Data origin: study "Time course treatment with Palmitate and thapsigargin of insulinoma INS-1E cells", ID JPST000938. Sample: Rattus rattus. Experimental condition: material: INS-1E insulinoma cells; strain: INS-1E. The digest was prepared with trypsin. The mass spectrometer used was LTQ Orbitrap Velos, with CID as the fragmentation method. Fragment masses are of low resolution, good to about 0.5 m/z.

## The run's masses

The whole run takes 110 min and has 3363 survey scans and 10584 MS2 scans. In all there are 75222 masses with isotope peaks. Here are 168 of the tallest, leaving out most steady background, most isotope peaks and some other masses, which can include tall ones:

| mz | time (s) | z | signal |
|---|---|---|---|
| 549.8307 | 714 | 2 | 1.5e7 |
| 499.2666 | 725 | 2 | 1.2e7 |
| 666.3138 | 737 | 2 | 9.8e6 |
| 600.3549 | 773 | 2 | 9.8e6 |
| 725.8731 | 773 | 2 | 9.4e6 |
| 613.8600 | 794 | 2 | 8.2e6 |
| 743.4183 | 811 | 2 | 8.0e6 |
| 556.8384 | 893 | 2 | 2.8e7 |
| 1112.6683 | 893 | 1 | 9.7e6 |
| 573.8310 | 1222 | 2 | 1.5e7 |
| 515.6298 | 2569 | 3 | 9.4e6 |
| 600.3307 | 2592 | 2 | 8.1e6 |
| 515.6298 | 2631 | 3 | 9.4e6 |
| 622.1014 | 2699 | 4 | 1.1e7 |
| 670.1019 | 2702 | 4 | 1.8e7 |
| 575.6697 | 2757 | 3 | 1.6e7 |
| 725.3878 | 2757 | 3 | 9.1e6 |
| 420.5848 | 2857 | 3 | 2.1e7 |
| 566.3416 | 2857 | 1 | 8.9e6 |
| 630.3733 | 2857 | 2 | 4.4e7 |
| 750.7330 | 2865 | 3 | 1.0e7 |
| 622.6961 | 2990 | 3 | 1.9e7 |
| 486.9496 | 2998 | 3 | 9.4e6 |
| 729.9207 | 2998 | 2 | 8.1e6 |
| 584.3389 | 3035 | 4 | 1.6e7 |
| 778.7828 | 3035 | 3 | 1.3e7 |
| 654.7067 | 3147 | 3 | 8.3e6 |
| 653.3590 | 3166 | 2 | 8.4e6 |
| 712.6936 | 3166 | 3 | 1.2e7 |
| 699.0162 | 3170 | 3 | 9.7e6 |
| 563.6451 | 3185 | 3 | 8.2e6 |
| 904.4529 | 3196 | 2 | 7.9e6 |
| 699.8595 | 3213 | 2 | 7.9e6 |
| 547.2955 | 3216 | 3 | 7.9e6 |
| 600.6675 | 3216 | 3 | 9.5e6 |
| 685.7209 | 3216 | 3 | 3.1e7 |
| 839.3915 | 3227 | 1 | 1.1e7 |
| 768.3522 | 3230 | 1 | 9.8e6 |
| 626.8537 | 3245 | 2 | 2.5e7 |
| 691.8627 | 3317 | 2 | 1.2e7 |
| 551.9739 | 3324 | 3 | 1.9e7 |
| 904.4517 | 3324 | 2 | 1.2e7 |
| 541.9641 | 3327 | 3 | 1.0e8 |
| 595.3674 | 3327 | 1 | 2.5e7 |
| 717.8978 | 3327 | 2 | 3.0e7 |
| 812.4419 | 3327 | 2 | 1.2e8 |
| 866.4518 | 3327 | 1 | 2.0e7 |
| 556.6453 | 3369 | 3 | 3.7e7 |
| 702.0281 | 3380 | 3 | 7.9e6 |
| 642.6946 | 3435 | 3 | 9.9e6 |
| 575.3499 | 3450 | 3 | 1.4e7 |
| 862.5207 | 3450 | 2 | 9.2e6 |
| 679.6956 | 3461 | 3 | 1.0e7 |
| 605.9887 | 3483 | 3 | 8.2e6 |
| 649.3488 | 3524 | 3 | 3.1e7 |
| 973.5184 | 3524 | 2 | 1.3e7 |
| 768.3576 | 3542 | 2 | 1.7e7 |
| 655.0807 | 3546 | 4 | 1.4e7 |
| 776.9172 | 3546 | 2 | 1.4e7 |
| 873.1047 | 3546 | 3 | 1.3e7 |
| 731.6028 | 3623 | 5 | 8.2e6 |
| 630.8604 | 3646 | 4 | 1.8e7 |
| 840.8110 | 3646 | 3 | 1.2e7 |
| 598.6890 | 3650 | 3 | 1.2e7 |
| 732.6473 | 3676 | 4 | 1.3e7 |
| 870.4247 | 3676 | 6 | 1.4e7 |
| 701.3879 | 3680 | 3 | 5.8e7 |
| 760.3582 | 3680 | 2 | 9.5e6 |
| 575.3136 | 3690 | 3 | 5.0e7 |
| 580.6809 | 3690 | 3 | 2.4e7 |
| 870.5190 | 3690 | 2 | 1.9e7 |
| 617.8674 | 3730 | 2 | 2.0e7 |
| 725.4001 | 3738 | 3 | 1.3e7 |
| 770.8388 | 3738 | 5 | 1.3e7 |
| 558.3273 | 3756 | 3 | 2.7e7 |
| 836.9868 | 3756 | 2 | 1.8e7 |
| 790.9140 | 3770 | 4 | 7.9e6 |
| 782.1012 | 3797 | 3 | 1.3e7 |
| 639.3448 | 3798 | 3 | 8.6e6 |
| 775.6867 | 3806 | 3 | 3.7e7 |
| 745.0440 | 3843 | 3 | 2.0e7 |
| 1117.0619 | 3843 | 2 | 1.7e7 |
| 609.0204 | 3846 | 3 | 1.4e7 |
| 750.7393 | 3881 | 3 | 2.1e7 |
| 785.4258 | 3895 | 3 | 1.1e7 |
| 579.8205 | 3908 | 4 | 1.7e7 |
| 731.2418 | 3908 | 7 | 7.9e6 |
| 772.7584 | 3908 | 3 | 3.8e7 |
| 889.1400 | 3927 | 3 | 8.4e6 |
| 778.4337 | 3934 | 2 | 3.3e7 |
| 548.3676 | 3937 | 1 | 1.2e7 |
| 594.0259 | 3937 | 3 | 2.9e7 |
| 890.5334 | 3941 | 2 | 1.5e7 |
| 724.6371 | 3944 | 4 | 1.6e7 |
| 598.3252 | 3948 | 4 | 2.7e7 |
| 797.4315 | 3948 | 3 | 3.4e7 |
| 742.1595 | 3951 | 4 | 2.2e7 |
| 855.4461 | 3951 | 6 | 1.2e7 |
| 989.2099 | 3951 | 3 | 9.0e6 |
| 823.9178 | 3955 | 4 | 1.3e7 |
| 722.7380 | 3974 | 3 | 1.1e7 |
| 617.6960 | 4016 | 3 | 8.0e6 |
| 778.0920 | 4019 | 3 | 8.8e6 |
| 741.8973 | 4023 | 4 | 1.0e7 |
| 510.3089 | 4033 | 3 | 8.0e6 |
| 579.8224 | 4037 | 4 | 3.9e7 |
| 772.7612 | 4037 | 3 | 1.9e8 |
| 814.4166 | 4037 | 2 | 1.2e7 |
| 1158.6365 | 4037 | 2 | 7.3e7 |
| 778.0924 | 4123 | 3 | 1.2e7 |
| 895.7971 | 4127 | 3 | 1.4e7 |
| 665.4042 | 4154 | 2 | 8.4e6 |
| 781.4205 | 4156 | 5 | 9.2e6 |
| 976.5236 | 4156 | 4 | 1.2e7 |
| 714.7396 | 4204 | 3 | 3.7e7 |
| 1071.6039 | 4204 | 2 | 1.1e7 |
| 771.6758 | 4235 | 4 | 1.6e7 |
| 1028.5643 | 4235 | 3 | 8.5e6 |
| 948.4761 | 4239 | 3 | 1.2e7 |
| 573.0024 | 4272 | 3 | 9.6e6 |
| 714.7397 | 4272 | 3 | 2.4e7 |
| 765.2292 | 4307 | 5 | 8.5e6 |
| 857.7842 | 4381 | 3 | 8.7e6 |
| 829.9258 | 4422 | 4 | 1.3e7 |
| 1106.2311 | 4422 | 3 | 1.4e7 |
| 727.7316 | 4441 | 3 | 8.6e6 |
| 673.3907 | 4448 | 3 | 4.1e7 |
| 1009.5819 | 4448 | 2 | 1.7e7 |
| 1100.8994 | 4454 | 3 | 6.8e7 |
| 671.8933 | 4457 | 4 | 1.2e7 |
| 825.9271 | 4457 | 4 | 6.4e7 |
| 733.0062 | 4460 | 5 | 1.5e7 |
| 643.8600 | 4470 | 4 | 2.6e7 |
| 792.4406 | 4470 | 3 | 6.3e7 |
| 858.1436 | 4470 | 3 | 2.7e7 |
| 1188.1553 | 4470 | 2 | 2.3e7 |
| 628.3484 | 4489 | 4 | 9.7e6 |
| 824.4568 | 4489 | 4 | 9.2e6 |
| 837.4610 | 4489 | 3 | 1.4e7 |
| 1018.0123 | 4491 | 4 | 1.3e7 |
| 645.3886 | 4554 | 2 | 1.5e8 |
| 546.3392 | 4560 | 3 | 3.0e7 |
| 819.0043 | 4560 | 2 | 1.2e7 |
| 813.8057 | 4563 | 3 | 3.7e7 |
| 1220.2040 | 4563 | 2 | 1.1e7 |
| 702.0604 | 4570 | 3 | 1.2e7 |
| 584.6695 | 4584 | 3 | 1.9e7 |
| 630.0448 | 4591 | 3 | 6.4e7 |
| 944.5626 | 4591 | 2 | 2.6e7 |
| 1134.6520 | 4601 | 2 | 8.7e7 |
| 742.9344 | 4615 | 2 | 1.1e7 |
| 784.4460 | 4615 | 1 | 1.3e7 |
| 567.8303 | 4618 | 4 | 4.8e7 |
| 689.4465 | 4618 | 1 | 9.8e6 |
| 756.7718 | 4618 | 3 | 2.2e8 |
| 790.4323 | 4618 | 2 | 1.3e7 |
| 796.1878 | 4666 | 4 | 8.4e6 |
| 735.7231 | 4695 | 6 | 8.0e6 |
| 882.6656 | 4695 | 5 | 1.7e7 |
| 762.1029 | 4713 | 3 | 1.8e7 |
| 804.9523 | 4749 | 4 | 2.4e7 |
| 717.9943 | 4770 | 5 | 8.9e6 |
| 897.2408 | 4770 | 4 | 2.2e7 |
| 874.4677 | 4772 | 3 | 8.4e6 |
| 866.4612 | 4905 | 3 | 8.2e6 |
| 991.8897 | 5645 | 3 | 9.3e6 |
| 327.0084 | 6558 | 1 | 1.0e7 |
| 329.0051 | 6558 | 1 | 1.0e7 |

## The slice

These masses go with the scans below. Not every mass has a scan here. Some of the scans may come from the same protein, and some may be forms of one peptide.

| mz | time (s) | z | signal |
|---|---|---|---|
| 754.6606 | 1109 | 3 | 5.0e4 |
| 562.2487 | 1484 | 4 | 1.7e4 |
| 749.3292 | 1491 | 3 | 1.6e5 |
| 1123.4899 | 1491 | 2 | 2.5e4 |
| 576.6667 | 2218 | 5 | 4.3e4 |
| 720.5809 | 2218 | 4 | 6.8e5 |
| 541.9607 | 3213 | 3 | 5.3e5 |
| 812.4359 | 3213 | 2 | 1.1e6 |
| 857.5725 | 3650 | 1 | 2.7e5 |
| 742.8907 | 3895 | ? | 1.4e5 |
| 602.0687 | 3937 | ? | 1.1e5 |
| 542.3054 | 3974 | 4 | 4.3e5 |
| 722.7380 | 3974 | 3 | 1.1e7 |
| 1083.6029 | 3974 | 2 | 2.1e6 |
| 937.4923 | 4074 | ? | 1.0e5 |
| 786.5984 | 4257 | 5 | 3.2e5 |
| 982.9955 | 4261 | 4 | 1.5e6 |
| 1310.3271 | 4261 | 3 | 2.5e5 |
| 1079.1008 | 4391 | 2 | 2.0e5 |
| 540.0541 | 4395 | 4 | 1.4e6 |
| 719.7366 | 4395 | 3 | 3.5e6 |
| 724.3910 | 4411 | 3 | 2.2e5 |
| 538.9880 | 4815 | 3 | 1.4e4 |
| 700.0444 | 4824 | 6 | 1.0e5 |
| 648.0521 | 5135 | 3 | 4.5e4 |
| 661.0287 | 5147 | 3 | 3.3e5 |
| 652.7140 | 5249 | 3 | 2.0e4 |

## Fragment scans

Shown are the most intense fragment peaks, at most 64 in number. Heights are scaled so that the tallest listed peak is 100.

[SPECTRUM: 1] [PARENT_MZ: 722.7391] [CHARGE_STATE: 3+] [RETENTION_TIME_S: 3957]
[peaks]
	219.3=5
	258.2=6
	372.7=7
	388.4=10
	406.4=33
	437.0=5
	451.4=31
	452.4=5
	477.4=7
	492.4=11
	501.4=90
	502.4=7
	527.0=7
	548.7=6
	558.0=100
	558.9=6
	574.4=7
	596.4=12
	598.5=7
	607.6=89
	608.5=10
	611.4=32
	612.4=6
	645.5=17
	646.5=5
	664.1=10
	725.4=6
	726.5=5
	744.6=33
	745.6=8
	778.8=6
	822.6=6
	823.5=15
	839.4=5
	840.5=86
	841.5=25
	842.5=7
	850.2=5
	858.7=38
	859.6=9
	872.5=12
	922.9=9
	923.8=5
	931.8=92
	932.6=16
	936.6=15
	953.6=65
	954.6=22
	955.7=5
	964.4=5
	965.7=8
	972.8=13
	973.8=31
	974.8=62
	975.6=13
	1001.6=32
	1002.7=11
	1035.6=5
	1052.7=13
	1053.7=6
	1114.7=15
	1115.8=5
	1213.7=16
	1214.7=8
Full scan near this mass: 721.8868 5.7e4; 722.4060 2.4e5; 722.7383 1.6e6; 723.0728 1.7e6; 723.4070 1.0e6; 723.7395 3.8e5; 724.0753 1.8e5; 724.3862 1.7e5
ID: [+304.2054]-TPAAVQELVLDNC[+57.0215]K[+304.2054]
P(correct): 99%
Competing matches: none close
Peak labels: y1 451.4 | y2 611.4 | y3 725.4 | y4 840.5 | y5 953.6 | y5²⁺ 477.4 | y6 1052.7 | y6²⁺ 527.0 | b1 406.4 | b3 574.4 | b4 645.5 | b5 744.6 | b7 1001.6 | b7²⁺ 501.4 | b8 1114.7 | b8²⁺ 558.0 | b9 1213.7 | b9²⁺ 607.6 | b10²⁺ 664.1 | b12²⁺ 778.8 | b13²⁺ 858.7 | y4-H2O 822.6 | y5-NH3 936.6 | y6-NH3 1035.6 | b7-H2O²⁺ 492.4 | b9-H2O²⁺ 598.5 | y12-H2O²⁺ or y4-NH3 823.5 | y1 iso1 452.4 | y2 iso1 612.4 | b4 iso1 646.5 | b5 iso1 745.6 | y4 iso1 841.5 | y5 iso1 954.6 | b7 iso1 1002.7 | y6 iso1 1053.7 | b8 iso1 1115.8 | b9 iso1 1214.7

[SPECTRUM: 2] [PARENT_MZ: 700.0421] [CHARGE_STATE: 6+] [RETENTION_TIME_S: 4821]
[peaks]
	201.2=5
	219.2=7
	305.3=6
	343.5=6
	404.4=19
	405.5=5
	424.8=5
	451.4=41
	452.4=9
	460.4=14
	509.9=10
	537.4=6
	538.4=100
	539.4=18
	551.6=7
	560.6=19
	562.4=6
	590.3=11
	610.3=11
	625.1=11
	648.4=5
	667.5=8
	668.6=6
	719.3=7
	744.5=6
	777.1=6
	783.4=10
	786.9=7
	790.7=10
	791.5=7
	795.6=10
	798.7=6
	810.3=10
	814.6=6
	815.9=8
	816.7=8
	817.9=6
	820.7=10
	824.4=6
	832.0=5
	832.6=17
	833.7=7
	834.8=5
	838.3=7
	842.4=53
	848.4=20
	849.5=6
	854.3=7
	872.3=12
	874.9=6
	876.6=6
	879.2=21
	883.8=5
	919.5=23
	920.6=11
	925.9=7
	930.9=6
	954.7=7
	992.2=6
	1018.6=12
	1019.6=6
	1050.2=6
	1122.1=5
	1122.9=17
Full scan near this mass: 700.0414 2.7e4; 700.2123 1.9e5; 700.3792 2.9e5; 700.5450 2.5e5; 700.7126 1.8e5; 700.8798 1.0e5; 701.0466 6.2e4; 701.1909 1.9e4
ID: unassigned

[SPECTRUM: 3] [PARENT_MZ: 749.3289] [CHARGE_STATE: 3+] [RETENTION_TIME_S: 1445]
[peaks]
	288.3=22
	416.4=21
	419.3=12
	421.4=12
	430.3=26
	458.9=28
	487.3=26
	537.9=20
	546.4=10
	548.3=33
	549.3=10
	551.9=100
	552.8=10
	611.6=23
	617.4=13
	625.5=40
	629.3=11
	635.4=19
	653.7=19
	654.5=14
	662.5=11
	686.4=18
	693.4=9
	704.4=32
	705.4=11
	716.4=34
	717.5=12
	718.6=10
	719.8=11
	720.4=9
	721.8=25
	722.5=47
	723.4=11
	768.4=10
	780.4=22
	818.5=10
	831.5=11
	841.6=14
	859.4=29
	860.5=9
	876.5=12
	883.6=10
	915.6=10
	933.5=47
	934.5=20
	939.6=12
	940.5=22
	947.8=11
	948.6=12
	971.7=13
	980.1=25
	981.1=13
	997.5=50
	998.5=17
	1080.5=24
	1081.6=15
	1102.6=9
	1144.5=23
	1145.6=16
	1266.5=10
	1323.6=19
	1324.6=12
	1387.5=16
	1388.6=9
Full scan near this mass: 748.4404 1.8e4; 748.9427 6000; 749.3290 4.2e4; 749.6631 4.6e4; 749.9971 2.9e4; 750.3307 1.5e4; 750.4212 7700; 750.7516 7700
ID: [+304.2054]-NESSHGGEFGC[+57.0215]SM[+15.9949]EELR
P(correct): 99%
Competing matches: none close
Peak labels: y2 288.3 | y4 546.4 | y5 693.4 | y6 780.4 | y7 940.5 | y8 997.5 | y9 1144.5 | y12 1387.5 | b1 419.3 | b2 548.3 | b3 635.4 | b4 722.5 | b5 859.4 | b5²⁺ 430.3 | b6²⁺ 458.9 | b7²⁺ 487.3 | b8 1102.6 | b8²⁺ 551.9 | b9²⁺ 625.5 | b14²⁺ 915.6 | b15²⁺ 980.1 | b4-H2O 704.4 | b12-H2O²⁺ 768.4 | b2 iso1 549.3 | b4 iso1 723.4 | b5 iso1 860.5 | y8 iso1 998.5 | y9 iso1 1145.6 | y12 iso1 1388.6

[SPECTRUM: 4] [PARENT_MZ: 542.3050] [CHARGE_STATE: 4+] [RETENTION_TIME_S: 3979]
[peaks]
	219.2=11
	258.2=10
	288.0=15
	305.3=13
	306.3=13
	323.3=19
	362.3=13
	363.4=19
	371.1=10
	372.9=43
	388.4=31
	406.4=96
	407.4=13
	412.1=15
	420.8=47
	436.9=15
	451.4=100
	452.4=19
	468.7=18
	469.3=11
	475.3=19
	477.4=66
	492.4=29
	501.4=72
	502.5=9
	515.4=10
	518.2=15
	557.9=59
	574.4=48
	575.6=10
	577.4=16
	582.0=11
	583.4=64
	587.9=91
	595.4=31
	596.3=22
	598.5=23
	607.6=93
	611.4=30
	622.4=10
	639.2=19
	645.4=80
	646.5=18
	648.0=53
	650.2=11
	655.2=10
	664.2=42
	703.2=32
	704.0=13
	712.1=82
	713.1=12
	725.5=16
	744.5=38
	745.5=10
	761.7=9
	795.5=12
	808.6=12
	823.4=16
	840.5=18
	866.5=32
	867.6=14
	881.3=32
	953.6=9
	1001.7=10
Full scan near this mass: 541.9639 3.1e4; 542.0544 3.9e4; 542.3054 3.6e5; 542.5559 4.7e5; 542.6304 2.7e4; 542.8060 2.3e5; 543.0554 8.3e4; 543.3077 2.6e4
Same neutral mass as scan 1, at another charge and at about the same time. The peaks in common include that scan's b9²⁺, b10²⁺, y1, y2, y3, y4, y5 and y5²⁺.
ID: [+304.2054]-TPAAVQELVLDNC[+57.0215]K[+304.2054]
P(correct): 99%
Competing matches: none close
Peak labels: y1 451.4 | y2 611.4 | y3 725.5 | y3²⁺ 363.4 | y4 840.5 | y4²⁺ 420.8 | y5 953.6 | y5²⁺ 477.4 | y7²⁺ 583.4 | y8²⁺ 648.0 | y9²⁺ 712.1 | y10²⁺ 761.7 | y13²⁺ 881.3 | b1 406.4 | b3 574.4 | b4 645.4 | b5 744.5 | b7 1001.7 | b7²⁺ 501.4 | b8²⁺ 557.9 | b9²⁺ 607.6 | b10²⁺ 664.2 | b7-H2O²⁺ 492.4 | b9-H2O²⁺ 598.5 | b10-H2O²⁺ 655.2 | a2 475.3 | b1 iso1 407.4 | y1 iso1 452.4 | b3 iso1 575.6 | b4 iso1 646.5 | b5 iso1 745.5

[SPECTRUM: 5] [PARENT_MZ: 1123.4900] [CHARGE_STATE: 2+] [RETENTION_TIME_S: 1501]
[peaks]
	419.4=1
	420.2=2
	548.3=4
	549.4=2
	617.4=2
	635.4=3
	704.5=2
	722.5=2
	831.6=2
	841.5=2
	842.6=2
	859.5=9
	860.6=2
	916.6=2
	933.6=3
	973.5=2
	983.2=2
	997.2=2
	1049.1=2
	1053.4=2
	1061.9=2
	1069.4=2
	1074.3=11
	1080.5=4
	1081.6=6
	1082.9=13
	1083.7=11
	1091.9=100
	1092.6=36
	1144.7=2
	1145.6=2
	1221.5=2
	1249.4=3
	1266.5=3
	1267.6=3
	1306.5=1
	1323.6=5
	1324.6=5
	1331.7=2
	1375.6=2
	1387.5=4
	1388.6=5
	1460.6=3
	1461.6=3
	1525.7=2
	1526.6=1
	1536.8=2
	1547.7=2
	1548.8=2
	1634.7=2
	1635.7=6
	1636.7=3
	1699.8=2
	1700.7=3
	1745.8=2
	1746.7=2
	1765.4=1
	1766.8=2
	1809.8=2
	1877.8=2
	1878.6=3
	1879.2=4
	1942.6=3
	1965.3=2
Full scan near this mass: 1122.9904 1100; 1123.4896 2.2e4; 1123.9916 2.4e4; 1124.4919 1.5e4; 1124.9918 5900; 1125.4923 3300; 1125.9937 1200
The same neutral mass as scan 3, at another charge. The peaks in common include scan 3's b2, b3, b4, b5, y8, y9 and y12.
ID: [+304.2054]-NESSHGGEFGC[+57.0215]SM[+15.9949]EELR
P(correct): 90%
Competing matches: none close
Peak labels: y8 997.2 | y9 1144.7 | y12 1387.5 | b2 548.3 | b3 635.4 | b4 722.5 | b5 859.5 | b6 916.6 | b7 973.5 | b9 1249.4 | b10 1306.5 | b13 1700.7 | b5-H2O 841.5 | a5 831.6 | a12 1525.7 | b2 iso1 549.4 | b5 iso1 860.6 | y9 iso1 1145.6

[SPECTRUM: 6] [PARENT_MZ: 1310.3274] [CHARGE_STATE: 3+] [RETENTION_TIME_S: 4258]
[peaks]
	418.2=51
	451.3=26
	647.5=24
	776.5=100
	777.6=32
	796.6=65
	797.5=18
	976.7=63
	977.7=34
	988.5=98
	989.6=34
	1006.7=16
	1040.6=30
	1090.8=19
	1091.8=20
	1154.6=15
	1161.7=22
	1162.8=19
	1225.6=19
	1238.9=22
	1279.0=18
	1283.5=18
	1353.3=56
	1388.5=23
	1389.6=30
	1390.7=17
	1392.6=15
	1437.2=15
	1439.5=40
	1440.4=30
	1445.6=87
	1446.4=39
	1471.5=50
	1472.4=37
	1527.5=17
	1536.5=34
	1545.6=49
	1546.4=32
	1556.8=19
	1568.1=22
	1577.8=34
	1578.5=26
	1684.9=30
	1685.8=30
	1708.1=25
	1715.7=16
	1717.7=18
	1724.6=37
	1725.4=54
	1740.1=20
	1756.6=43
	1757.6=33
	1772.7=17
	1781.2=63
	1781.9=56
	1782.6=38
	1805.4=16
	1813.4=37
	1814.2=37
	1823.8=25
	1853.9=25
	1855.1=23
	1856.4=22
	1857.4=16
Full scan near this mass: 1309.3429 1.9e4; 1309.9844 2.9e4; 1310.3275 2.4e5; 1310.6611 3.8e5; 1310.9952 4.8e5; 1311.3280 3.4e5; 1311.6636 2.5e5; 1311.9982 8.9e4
ID: [+304.2054]-IGTAEPDYGALYEGRNPGFYVEANPM[+15.9949]PTFK[+304.2054]
P(correct): 90%
Competing matches: none close
Peak labels: y1 451.3 | y4 796.6 | y6 1040.6 | y7 1154.6 | y8 1225.6 | y22²⁺ 1389.6 | y23²⁺ 1471.5 | y29²⁺ 1756.6 | b1 418.2 | b4 647.5 | b5 776.5 | b7 988.5 | b11 1392.6 | b13 1684.9 | b16²⁺ 1006.7 | b20²⁺ 1238.9 | b23²⁺ 1388.5 | b24²⁺ 1445.6 | b29²⁺ 1740.1 | b5 iso1 777.6 | y4 iso1 797.5 | b7 iso1 989.6 | b13 iso1 1685.8

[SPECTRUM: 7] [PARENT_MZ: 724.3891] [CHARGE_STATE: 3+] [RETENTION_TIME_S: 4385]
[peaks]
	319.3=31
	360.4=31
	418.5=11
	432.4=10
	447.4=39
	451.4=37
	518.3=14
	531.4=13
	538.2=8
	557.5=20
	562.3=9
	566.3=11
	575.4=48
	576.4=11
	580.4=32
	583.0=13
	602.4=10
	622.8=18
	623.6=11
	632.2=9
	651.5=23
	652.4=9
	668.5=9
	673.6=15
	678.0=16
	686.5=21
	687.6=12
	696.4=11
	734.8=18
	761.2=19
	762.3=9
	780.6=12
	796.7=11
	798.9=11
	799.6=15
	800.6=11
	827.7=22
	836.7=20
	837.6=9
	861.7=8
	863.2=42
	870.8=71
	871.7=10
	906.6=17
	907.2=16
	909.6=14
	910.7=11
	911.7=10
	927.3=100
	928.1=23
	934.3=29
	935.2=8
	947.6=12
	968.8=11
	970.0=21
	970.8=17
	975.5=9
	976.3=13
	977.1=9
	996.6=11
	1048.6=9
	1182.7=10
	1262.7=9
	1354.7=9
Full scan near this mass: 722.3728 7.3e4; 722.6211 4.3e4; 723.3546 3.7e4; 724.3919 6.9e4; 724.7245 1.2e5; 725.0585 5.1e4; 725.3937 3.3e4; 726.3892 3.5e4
ID: [+304.2054]-GFQYFTTLEEAEK[+304.2054]
P(correct): 90%
Competing matches: none close
Peak labels: y1 451.4 | y2 580.4 | y3 651.5 | y4 780.6 | y5 909.6 | y9²⁺ 686.5 | b3²⁺ 319.3 | b5 947.6 | b6 1048.6 | b7²⁺ 575.4 | b8 1262.7 | b8²⁺ 632.2 | b9²⁺ 696.4 | b10²⁺ 761.2 | b11²⁺ 796.7 | y7²⁺ or y2-H2O 562.3 | y3 iso1 652.4

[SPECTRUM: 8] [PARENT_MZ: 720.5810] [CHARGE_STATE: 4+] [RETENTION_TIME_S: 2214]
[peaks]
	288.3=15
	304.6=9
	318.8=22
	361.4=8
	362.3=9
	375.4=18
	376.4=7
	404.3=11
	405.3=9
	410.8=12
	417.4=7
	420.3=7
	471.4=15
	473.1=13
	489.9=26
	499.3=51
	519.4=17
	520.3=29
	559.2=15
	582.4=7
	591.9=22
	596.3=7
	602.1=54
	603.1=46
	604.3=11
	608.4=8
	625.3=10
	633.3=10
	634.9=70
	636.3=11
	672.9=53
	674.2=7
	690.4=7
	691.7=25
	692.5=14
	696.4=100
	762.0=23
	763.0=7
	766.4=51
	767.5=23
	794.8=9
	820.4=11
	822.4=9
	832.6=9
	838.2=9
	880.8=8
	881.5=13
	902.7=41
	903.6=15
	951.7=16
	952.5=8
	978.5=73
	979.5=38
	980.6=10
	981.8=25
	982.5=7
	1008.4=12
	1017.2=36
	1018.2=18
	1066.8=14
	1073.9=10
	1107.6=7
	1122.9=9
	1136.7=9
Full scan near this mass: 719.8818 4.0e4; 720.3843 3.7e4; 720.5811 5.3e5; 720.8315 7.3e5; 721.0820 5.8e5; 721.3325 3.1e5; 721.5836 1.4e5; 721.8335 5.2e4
ID: [+304.2054]-GHHLAHYRAS[+79.9663]EEEPDYGEELR
P(correct): 85%
Competing matches: none close
Peak labels: y2 288.3 | y3 417.4 | y6 766.4 | y7 881.5 | y8 978.5 | y8²⁺ 489.9 | y9 1107.6 | b1 362.3 | b2 499.3 | b3 636.3 | b3²⁺ 318.8 | b4²⁺ 375.4 | b5 820.4 | b5²⁺ 410.8 | b11²⁺ 822.4 | b13²⁺ 951.7 | b13³⁺ 634.9 | y17-H3PO4²⁺ 1017.2 | b12-H3PO4²⁺ 838.2 | b13-H3PO4³⁺ 602.1 | b15-H3PO4³⁺ 672.9 | a2 471.4 | a3 608.4 | b13-H3PO4²⁺ or b20³⁺ 902.7 | p-H3PO4⁴⁺ 696.4 | y6 iso1 767.5 | y8 iso1 979.5

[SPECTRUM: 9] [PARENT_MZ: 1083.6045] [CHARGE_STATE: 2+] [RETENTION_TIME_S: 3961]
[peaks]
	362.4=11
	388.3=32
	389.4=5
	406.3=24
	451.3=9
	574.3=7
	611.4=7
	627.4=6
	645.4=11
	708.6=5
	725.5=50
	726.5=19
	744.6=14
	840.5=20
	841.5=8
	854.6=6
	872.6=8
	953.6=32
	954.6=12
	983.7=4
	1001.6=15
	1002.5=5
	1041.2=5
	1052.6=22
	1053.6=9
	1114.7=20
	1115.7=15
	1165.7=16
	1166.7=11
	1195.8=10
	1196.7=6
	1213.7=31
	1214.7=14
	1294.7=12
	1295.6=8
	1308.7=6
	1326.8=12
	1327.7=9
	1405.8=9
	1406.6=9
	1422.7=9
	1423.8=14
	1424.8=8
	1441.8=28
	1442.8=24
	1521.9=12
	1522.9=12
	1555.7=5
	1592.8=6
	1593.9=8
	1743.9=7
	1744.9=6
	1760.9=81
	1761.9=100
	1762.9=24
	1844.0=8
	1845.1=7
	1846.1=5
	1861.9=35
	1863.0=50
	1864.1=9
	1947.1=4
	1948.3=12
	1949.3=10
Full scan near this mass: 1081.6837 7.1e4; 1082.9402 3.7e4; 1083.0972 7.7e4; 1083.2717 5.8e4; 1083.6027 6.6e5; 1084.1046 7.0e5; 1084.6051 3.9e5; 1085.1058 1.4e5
Same neutral mass as scan 1, in a different charge state and at about the same time. Shared peaks include that scan's b8, b9, y1, y2, y3, y4, y5 and y6.
ID: [+304.2054]-TPAAVQELVLDNC[+57.0215]K[+304.2054]
P(correct): 99%
Competing matches: none close
Peak labels: y1 451.3 | y2 611.4 | y3 725.5 | y4 840.5 | y5 953.6 | y6 1052.6 | y7 1165.7 | y8 1294.7 | y9 1422.7 | y10 1521.9 | y11 1592.8 | y13 1760.9 | b1 406.3 | b3 574.3 | b4 645.4 | b5 744.6 | b6 872.6 | b7 1001.6 | b8 1114.7 | b9 1213.7 | b10 1326.8 | b11 1441.8 | y9-NH3 1405.8 | y13-NH3 1743.9 | b4-H2O 627.4 | b6-H2O 854.6 | b7-H2O 983.7 | b9-H2O 1195.8 | b10-H2O 1308.7 | b11-H2O 1423.8 | y4 iso1 841.5 | y5 iso1 954.6 | b7 iso1 1002.5 | y6 iso1 1053.6 | b8 iso1 1115.7 | y7 iso1 1166.7 | b9 iso1 1214.7 | y8 iso1 1295.6 | b10 iso1 1327.7 | y9-NH3 iso1 1406.6 | b11 iso1 1442.8 | y10 iso1 1522.9 | y13-NH3 iso1 1744.9 | y13 iso1 1761.9

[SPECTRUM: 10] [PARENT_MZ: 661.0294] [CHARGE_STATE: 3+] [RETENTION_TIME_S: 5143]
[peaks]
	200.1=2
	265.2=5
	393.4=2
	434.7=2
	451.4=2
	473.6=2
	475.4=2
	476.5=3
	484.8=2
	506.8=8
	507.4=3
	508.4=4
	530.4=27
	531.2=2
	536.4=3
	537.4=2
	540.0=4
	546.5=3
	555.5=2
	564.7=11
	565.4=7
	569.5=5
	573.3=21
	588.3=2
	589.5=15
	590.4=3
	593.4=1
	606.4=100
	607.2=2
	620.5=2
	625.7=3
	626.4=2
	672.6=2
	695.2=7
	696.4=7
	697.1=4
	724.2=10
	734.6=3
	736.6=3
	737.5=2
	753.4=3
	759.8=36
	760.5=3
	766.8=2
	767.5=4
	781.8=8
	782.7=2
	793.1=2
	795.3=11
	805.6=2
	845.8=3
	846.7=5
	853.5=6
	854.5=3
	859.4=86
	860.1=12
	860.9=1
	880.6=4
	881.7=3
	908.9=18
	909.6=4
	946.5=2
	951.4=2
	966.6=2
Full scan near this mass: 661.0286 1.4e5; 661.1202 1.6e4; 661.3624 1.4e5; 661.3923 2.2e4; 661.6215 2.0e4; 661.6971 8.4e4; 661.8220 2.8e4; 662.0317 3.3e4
ID: not identified

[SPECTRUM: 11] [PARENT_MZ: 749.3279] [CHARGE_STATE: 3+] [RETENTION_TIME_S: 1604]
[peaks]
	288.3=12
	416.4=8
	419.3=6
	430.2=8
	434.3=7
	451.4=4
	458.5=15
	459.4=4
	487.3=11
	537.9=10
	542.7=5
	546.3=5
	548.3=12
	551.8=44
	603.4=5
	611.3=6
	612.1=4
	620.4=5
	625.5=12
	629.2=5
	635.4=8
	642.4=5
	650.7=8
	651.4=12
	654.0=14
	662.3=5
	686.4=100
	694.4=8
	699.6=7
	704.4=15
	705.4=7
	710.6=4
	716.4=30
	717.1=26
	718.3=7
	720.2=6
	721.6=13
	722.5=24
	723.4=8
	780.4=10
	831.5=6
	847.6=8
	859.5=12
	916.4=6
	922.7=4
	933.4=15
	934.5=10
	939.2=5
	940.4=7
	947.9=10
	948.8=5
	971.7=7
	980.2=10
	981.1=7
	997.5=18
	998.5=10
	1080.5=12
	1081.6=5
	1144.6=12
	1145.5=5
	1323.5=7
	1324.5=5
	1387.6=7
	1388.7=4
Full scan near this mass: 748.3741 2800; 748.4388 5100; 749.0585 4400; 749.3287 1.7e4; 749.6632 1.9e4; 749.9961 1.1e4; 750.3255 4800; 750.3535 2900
The same precursor as scan 3, but 3 min later. Shared peaks include scan 3's b15²⁺, y2, y4, y6, y7, y8, y9 and y12.
ID: [+304.2054]-NESSHGGEFGC[+57.0215]SM[+15.9949]EELR
P(correct): 99%
Competing matches: none close
Peak labels: y2 288.3 | y4 546.3 | y6 780.4 | y7 940.4 | y8 997.5 | y9 1144.6 | y12 1387.6 | y12²⁺ 694.4 | b1 419.3 | b2 548.3 | b3 635.4 | b4 722.5 | b5 859.5 | b5²⁺ 430.2 | b6 916.4 | b7²⁺ 487.3 | b8²⁺ 551.8 | b9²⁺ 625.5 | b10²⁺ 654.0 | b15²⁺ 980.2 | b4-H2O 704.4 | a5 831.5 | b4 iso1 723.4 | y8 iso1 998.5 | y9 iso1 1145.5 | y12 iso1 1388.7

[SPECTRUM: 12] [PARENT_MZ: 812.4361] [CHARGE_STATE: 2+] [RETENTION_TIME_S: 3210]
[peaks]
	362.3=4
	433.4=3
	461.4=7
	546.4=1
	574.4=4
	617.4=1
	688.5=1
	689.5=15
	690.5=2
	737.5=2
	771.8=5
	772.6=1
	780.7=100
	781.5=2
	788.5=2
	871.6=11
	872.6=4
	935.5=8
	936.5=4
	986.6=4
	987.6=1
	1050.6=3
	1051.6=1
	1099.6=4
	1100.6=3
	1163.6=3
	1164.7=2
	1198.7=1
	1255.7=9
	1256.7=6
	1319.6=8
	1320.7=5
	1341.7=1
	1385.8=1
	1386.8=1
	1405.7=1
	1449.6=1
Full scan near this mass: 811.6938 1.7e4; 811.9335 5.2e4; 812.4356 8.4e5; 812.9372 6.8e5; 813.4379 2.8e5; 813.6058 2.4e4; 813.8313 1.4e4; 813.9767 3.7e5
ID: [+304.2054]-GVIDM[+15.9949]GNSLIER
P(correct): 99%
Competing matches: none close
Peak labels: y5 617.4 | y8 935.5 | y9 1050.6 | y10 1163.6 | b1 362.3 | b2 461.4 | b3 574.4 | b4 689.5 | a2 433.4 | a3 546.4 | b4 iso1 690.5 | y8 iso1 936.5 | y9 iso1 1051.6 | y10 iso1 1164.7

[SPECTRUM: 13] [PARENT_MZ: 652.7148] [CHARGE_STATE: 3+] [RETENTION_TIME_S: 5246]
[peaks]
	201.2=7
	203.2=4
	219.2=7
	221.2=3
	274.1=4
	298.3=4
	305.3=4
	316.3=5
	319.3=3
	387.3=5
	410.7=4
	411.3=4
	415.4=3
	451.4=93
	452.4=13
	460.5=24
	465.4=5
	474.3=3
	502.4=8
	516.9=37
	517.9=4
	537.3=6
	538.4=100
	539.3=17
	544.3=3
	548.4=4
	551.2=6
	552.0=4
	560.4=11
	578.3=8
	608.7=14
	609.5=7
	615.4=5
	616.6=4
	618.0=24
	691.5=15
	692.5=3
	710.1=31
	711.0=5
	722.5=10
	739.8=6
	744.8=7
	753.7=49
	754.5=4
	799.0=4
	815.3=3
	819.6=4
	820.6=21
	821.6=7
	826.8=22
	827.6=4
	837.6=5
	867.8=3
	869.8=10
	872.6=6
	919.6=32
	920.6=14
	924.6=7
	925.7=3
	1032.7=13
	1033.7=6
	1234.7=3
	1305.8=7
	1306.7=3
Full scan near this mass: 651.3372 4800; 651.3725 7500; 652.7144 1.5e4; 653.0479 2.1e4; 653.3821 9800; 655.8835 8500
ID: [+304.2054]-C[+57.0215]IIEVLSN[+0.9840]ALSK[+304.2054]
P(correct): 99%
Competing matches: none close
Peak labels: y1 451.4 | y2 538.4 | y4 722.5 | y5 837.6 | y6 924.6 | b1 465.4 | b2 578.3 | b3 691.5 | b4 820.6 | b5 919.6 | b5²⁺ 460.5 | b6 1032.7 | b6²⁺ 516.9 | b8 1234.7 | b8²⁺ 618.0 | b9 1305.8 | b10²⁺ 710.1 | b11²⁺ 753.7 | y5-H2O 819.6 | b2-H2O or b7²⁺ 560.4 | y1 iso1 452.4 | y2 iso1 539.3 | b3 iso1 692.5 | b4 iso1 821.6 | b5 iso1 920.6 | y6 iso1 925.7 | b6 iso1 1033.7 | b9 iso1 1306.7

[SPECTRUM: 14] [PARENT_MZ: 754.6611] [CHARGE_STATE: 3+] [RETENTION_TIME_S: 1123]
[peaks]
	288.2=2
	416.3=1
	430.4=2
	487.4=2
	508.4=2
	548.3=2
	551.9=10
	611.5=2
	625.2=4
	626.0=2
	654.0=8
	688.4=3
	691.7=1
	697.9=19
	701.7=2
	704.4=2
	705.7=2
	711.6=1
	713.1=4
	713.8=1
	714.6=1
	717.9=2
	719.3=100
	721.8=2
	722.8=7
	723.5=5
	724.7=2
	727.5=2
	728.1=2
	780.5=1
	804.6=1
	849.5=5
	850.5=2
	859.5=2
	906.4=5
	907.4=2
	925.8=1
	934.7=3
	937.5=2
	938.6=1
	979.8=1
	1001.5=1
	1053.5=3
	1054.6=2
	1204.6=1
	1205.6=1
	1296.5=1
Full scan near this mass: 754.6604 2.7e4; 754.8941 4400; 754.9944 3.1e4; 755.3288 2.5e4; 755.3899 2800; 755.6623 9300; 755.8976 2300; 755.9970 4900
Relative to scan 3, the neutral mass is about 16.00 Da heavier. Recurring here: that scan's b5²⁺, b8²⁺ and b9²⁺.
ID: [+304.2054]-NESSHGGEFGC[+57.0215]SM[+31.9898]EELR
P(correct): 80%
Competing matches: none close
Peak labels: b5²⁺ 430.4 | b8²⁺ 551.9 | b9²⁺ 625.2 | b10²⁺ 654.0

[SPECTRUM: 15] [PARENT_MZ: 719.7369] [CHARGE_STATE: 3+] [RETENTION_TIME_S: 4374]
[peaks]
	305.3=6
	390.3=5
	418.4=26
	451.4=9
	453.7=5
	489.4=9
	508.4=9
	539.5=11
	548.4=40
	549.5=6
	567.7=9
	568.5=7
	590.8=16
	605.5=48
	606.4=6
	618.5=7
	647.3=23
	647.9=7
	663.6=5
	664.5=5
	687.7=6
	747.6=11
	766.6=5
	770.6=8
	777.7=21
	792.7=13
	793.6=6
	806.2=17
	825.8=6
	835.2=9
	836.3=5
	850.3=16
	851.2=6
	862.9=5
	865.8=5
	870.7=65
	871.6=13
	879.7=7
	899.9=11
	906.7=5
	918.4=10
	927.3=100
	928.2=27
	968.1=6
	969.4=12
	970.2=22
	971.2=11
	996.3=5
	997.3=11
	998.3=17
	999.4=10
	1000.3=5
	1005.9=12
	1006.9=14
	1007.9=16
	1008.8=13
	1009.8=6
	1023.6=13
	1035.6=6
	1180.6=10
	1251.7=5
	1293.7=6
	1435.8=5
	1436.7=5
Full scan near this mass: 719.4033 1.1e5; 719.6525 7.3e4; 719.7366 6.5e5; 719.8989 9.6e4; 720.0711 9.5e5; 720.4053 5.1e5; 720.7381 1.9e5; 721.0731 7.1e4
ID: [+304.2054]-IAEEFEVELERGK[+304.2054]
P(correct): 99%
Competing matches: none close
Peak labels: y1 451.4 | y2 508.4 | y5 906.7 | y6 1035.6 | y7²⁺ 567.7 | y10²⁺ 770.6 | y11²⁺ 835.2 | y12²⁺ 870.7 | b1 418.4 | b2 489.4 | b3 618.5 | b6 1023.6 | b8 1251.7 | a1 390.3 | b4 or b10²⁺ 747.6

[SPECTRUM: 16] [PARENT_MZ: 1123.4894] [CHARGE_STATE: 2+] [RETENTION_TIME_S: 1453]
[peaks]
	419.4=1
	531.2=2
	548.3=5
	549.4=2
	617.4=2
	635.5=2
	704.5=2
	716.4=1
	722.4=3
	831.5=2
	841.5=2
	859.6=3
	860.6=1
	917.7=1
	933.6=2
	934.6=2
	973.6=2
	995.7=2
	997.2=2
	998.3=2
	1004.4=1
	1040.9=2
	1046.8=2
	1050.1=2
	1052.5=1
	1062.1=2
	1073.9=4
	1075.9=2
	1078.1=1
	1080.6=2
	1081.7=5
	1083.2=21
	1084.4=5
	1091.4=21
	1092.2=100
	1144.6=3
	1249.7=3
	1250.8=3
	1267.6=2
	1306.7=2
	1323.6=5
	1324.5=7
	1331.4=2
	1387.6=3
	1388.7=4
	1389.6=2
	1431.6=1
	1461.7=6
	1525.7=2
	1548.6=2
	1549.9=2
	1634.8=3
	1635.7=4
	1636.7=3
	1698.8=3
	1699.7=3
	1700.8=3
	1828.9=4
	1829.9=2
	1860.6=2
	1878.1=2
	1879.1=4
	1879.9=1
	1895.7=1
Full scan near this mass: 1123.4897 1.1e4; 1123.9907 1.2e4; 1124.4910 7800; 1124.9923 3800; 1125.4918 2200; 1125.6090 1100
Same neutral mass as scan 3, at another charge and at about the same time. Shared peaks include scan 3's b2, b3, b4, b5, y9 and y12.
ID: [+304.2054]-NESSHGGEFGC[+57.0215]SM[+15.9949]EELR
P(correct): 90%
Competing matches: none close
Peak labels: y9 1144.6 | y12 1387.6 | y15 1698.8 | b2 548.3 | b3 635.5 | b4 722.4 | b5 859.6 | b7 973.6 | b9 1249.7 | b10 1306.7 | b13 1700.8 | b3-H2O 617.4 | a5 831.5 | b2 iso1 549.4 | b5 iso1 860.6 | b9 iso1 1250.8 | y15 iso1 1699.7

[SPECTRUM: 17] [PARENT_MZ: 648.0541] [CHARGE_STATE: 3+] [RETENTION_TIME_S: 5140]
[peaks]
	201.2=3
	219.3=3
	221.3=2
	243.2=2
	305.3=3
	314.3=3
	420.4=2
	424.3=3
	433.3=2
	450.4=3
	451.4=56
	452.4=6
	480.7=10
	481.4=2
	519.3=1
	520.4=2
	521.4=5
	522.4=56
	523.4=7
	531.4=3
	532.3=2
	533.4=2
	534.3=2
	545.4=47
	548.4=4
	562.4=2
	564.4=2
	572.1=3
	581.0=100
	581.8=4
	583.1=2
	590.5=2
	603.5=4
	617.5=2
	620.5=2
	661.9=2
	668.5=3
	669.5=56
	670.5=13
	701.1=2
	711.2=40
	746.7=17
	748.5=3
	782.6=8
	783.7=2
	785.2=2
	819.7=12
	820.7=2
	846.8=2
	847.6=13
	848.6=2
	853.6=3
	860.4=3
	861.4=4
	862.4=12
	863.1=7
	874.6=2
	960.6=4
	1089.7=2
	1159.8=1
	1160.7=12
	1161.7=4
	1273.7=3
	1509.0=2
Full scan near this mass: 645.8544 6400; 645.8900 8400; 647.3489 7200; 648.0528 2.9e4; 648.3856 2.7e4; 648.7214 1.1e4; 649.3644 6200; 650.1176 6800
ID: [+304.2054]-SQLDVLEALFAK[+304.2054]
P(correct): 99%
Competing matches: none close
Peak labels: y1 451.4 | y2 522.4 | y3 669.5 | y4 782.6 | y5 853.6 | y7²⁺ 548.4 | b4 748.5 | b5 847.6 | b5²⁺ 424.3 | b6 960.6 | b6²⁺ 480.7 | b7 1089.7 | b7²⁺ 545.4 | b8 1160.7 | b8²⁺ 581.0 | b9 1273.7 | b10²⁺ 711.2 | b11²⁺ 746.7 | b8-H2O²⁺ 572.1 | y1 iso1 452.4 | y2 iso1 523.4 | y3 iso1 670.5 | y4 iso1 783.7 | b5 iso1 848.6 | b8 iso1 1161.7

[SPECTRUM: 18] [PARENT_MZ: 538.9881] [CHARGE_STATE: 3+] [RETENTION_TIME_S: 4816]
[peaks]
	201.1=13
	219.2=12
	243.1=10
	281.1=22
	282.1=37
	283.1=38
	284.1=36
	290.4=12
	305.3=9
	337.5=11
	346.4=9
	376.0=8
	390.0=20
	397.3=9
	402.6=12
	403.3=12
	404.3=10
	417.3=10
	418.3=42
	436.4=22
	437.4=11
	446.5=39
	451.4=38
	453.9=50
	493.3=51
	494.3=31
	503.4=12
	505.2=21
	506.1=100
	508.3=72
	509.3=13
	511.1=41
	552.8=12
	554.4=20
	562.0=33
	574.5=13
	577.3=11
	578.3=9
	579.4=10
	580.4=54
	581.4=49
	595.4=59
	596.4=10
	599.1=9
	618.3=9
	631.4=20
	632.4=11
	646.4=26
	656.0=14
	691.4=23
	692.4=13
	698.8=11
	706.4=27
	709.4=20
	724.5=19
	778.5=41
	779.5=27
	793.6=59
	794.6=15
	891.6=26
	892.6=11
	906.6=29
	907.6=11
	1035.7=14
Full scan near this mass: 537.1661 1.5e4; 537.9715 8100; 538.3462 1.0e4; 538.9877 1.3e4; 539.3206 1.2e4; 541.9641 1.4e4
ID: [+304.2054]-TVVSSEISGK[+304.2054]
P(correct): 98%
Competing matches: none close
Peak labels: y1 451.4 | y2 508.3 | y3 595.4 | y7²⁺ 506.1 | b4 691.4 | b5 778.5 | b5²⁺ 390.0 | b7²⁺ 511.1 | b8²⁺ 554.4 | y6-H2O 906.6 | y2 iso1 509.3 | y3 iso1 596.4 | b4 iso1 692.4

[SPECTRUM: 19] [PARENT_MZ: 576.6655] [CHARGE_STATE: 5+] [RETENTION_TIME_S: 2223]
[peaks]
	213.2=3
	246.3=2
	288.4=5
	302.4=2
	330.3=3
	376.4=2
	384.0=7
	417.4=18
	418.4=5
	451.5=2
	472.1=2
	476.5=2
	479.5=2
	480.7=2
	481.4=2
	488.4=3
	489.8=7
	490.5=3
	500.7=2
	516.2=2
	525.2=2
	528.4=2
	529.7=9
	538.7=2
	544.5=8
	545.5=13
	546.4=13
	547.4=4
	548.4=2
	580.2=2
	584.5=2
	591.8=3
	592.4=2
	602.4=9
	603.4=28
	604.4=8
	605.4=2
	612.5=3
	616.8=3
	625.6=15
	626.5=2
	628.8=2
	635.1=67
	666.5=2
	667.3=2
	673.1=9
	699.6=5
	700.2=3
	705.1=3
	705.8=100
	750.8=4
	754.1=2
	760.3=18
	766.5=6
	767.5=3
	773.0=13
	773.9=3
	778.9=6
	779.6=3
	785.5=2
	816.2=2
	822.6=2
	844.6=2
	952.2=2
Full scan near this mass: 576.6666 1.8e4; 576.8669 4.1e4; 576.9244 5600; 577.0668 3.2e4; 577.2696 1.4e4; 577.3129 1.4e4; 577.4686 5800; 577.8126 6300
The same neutral mass as scan 8, at another charge and at about the same time. Recurring here: that scan's b13³⁺, y2, y3, y6 and y8²⁺.
ID: [+304.2054]-GHHLAHYRAS[+79.9663]EEEPDYGEELR
P(correct): 50%
Competing matches: [+304.2054]-GHHLAHY[+79.9663]RASEEEPDYGEELR (prob. 35%)
Peak labels for the first candidate: y2 288.4 | y3 417.4 | y4 546.4 | y5 603.4 | y6 766.5 | y8²⁺ 489.8 | b6²⁺ 479.5 | b13³⁺ 635.1 | b15³⁺ 705.8 | b2-H2O 481.4 | b13-H3PO4³⁺ 602.4 | b15-H3PO4³⁺ 673.1 | y3 iso1 418.4 | y4 iso1 547.4 | y5 iso1 604.4 | y6 iso1 767.5

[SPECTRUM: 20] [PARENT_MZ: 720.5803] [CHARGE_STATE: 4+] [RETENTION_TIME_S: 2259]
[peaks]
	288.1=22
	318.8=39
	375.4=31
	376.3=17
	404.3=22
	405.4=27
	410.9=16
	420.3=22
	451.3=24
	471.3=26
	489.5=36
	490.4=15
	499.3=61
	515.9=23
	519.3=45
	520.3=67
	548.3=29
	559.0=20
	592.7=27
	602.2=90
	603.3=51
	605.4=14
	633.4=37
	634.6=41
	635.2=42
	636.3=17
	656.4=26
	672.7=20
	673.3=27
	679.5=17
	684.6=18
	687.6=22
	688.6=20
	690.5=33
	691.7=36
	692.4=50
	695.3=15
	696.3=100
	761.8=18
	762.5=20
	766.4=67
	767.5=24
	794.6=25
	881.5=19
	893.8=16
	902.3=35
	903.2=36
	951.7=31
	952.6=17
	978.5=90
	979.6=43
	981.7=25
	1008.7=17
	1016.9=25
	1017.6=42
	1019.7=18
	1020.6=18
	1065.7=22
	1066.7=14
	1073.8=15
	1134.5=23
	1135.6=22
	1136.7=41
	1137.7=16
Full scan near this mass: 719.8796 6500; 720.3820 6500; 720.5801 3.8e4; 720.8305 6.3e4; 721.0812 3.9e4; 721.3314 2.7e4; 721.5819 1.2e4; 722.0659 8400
ID: unidentified

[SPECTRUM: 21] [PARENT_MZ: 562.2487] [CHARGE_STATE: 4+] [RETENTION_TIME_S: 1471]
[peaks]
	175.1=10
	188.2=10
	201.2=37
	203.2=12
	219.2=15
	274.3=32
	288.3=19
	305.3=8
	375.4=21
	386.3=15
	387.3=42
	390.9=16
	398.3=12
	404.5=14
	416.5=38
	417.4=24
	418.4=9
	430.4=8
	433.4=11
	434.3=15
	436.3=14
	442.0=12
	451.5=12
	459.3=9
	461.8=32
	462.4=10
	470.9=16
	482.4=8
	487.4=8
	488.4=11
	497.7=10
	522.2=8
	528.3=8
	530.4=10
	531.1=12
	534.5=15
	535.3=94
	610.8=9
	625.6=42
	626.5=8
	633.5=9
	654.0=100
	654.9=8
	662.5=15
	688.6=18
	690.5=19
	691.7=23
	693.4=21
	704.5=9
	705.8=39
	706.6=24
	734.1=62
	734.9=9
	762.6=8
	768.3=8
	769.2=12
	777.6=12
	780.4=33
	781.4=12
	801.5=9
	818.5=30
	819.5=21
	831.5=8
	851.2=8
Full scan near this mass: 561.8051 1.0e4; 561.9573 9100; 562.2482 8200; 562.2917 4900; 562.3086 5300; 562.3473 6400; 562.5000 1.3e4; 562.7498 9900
The same neutral mass as scan 3, in a different charge state and at about the same time. Shared peaks include scan 3's b5²⁺, b7²⁺, b9²⁺, y2, y5 and y6.
ID: [+304.2054]-NESSHGGEFGC[+57.0215]SM[+15.9949]EELR
P(correct): 99%
Competing matches: none close
Peak labels: y1 175.1 | y2 288.3 | y5 693.4 | y6 780.4 | b5²⁺ 430.4 | b7²⁺ 487.4 | b9²⁺ 625.6 | b10²⁺ 654.0 | b11²⁺ 734.1 | b12²⁺ 777.6 | b13²⁺ 851.2 | y4-H2O 528.3 | b2-H2O 530.4 | b4-H2O 704.5 | a5 831.5 | y6 iso1 781.4

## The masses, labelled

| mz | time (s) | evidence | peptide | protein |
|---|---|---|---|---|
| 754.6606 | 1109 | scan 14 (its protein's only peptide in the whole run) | [+304.2054]-NESSHGGEFGC[+57.0215]SM[+31.9898]EELR (uncertain) | Atp2b2, if the peptide is right (rests on one peptide) |
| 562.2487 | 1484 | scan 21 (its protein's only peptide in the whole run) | [+304.2054]-NESSHGGEFGC[+57.0215]SM[+15.9949]EELR | Atp2b2 (rests on one peptide) |
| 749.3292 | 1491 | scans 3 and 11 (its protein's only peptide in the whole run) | [+304.2054]-NESSHGGEFGC[+57.0215]SM[+15.9949]EELR | Atp2b2 (rests on one peptide) |
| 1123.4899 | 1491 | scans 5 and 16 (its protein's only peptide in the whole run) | [+304.2054]-NESSHGGEFGC[+57.0215]SM[+15.9949]EELR | Atp2b2 (rests on one peptide) |
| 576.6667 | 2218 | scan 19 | [+304.2054]-GHHLAHYRAS[+79.9663]EEEPDYGEELR (site uncertain) | Chgb |
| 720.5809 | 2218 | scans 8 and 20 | [+304.2054]-GHHLAHYRAS[+79.9663]EEEPDYGEELR | Chgb |
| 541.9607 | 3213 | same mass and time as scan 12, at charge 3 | [+304.2054]-GVIDM[+15.9949]GNSLIER | Sptan1 |
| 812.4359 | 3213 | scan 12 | [+304.2054]-GVIDM[+15.9949]GNSLIER | Sptan1 |
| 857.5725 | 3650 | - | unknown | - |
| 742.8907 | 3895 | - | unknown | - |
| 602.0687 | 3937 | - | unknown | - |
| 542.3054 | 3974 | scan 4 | [+304.2054]-TPAAVQELVLDNC[+57.0215]K[+304.2054] | Anp32b |
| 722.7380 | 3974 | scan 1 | [+304.2054]-TPAAVQELVLDNC[+57.0215]K[+304.2054] | Anp32b |
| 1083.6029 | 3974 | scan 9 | [+304.2054]-TPAAVQELVLDNC[+57.0215]K[+304.2054] | Anp32b |
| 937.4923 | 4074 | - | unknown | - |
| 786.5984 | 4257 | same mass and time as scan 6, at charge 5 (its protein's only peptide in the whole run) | [+304.2054]-IGTAEPDYGALYEGRNPGFYVEANPM[+15.9949]PTFK[+304.2054] | Plcg1 (rests on one peptide) |
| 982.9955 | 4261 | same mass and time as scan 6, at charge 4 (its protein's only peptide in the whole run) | [+304.2054]-IGTAEPDYGALYEGRNPGFYVEANPM[+15.9949]PTFK[+304.2054] | Plcg1 (rests on one peptide) |
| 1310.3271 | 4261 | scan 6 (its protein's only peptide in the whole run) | [+304.2054]-IGTAEPDYGALYEGRNPGFYVEANPM[+15.9949]PTFK[+304.2054] | Plcg1 (rests on one peptide) |
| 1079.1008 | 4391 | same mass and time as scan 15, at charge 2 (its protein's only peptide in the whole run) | [+304.2054]-IAEEFEVELERGK[+304.2054] | Pc (rests on one peptide) |
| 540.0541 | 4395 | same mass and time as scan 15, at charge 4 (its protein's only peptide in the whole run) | [+304.2054]-IAEEFEVELERGK[+304.2054] | Pc (rests on one peptide) |
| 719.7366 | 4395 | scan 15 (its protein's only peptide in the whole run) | [+304.2054]-IAEEFEVELERGK[+304.2054] | Pc (rests on one peptide) |
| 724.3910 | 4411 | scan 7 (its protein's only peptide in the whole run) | [+304.2054]-GFQYFTTLEEAEK[+304.2054] | Slc26a11 (rests on one peptide) |
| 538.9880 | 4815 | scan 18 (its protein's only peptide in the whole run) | [+304.2054]-TVVSSEISGK[+304.2054] | Pik3cb (rests on one peptide) |
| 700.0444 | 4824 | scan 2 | unknown | - |
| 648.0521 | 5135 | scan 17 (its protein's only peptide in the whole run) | [+304.2054]-SQLDVLEALFAK[+304.2054] | Otx1 (rests on one peptide) |
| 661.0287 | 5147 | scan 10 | unknown | - |
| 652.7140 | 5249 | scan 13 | [+304.2054]-C[+57.0215]IIEVLSN[+0.9840]ALSK[+304.2054] | Chgb |

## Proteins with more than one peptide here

- Scans 8, 13 and 19: 2 peptides of Secretogranin-1 (Chgb, O35314, Rattus norvegicus). These scans cover residues 36-47 and 324-344 of its 675 residues.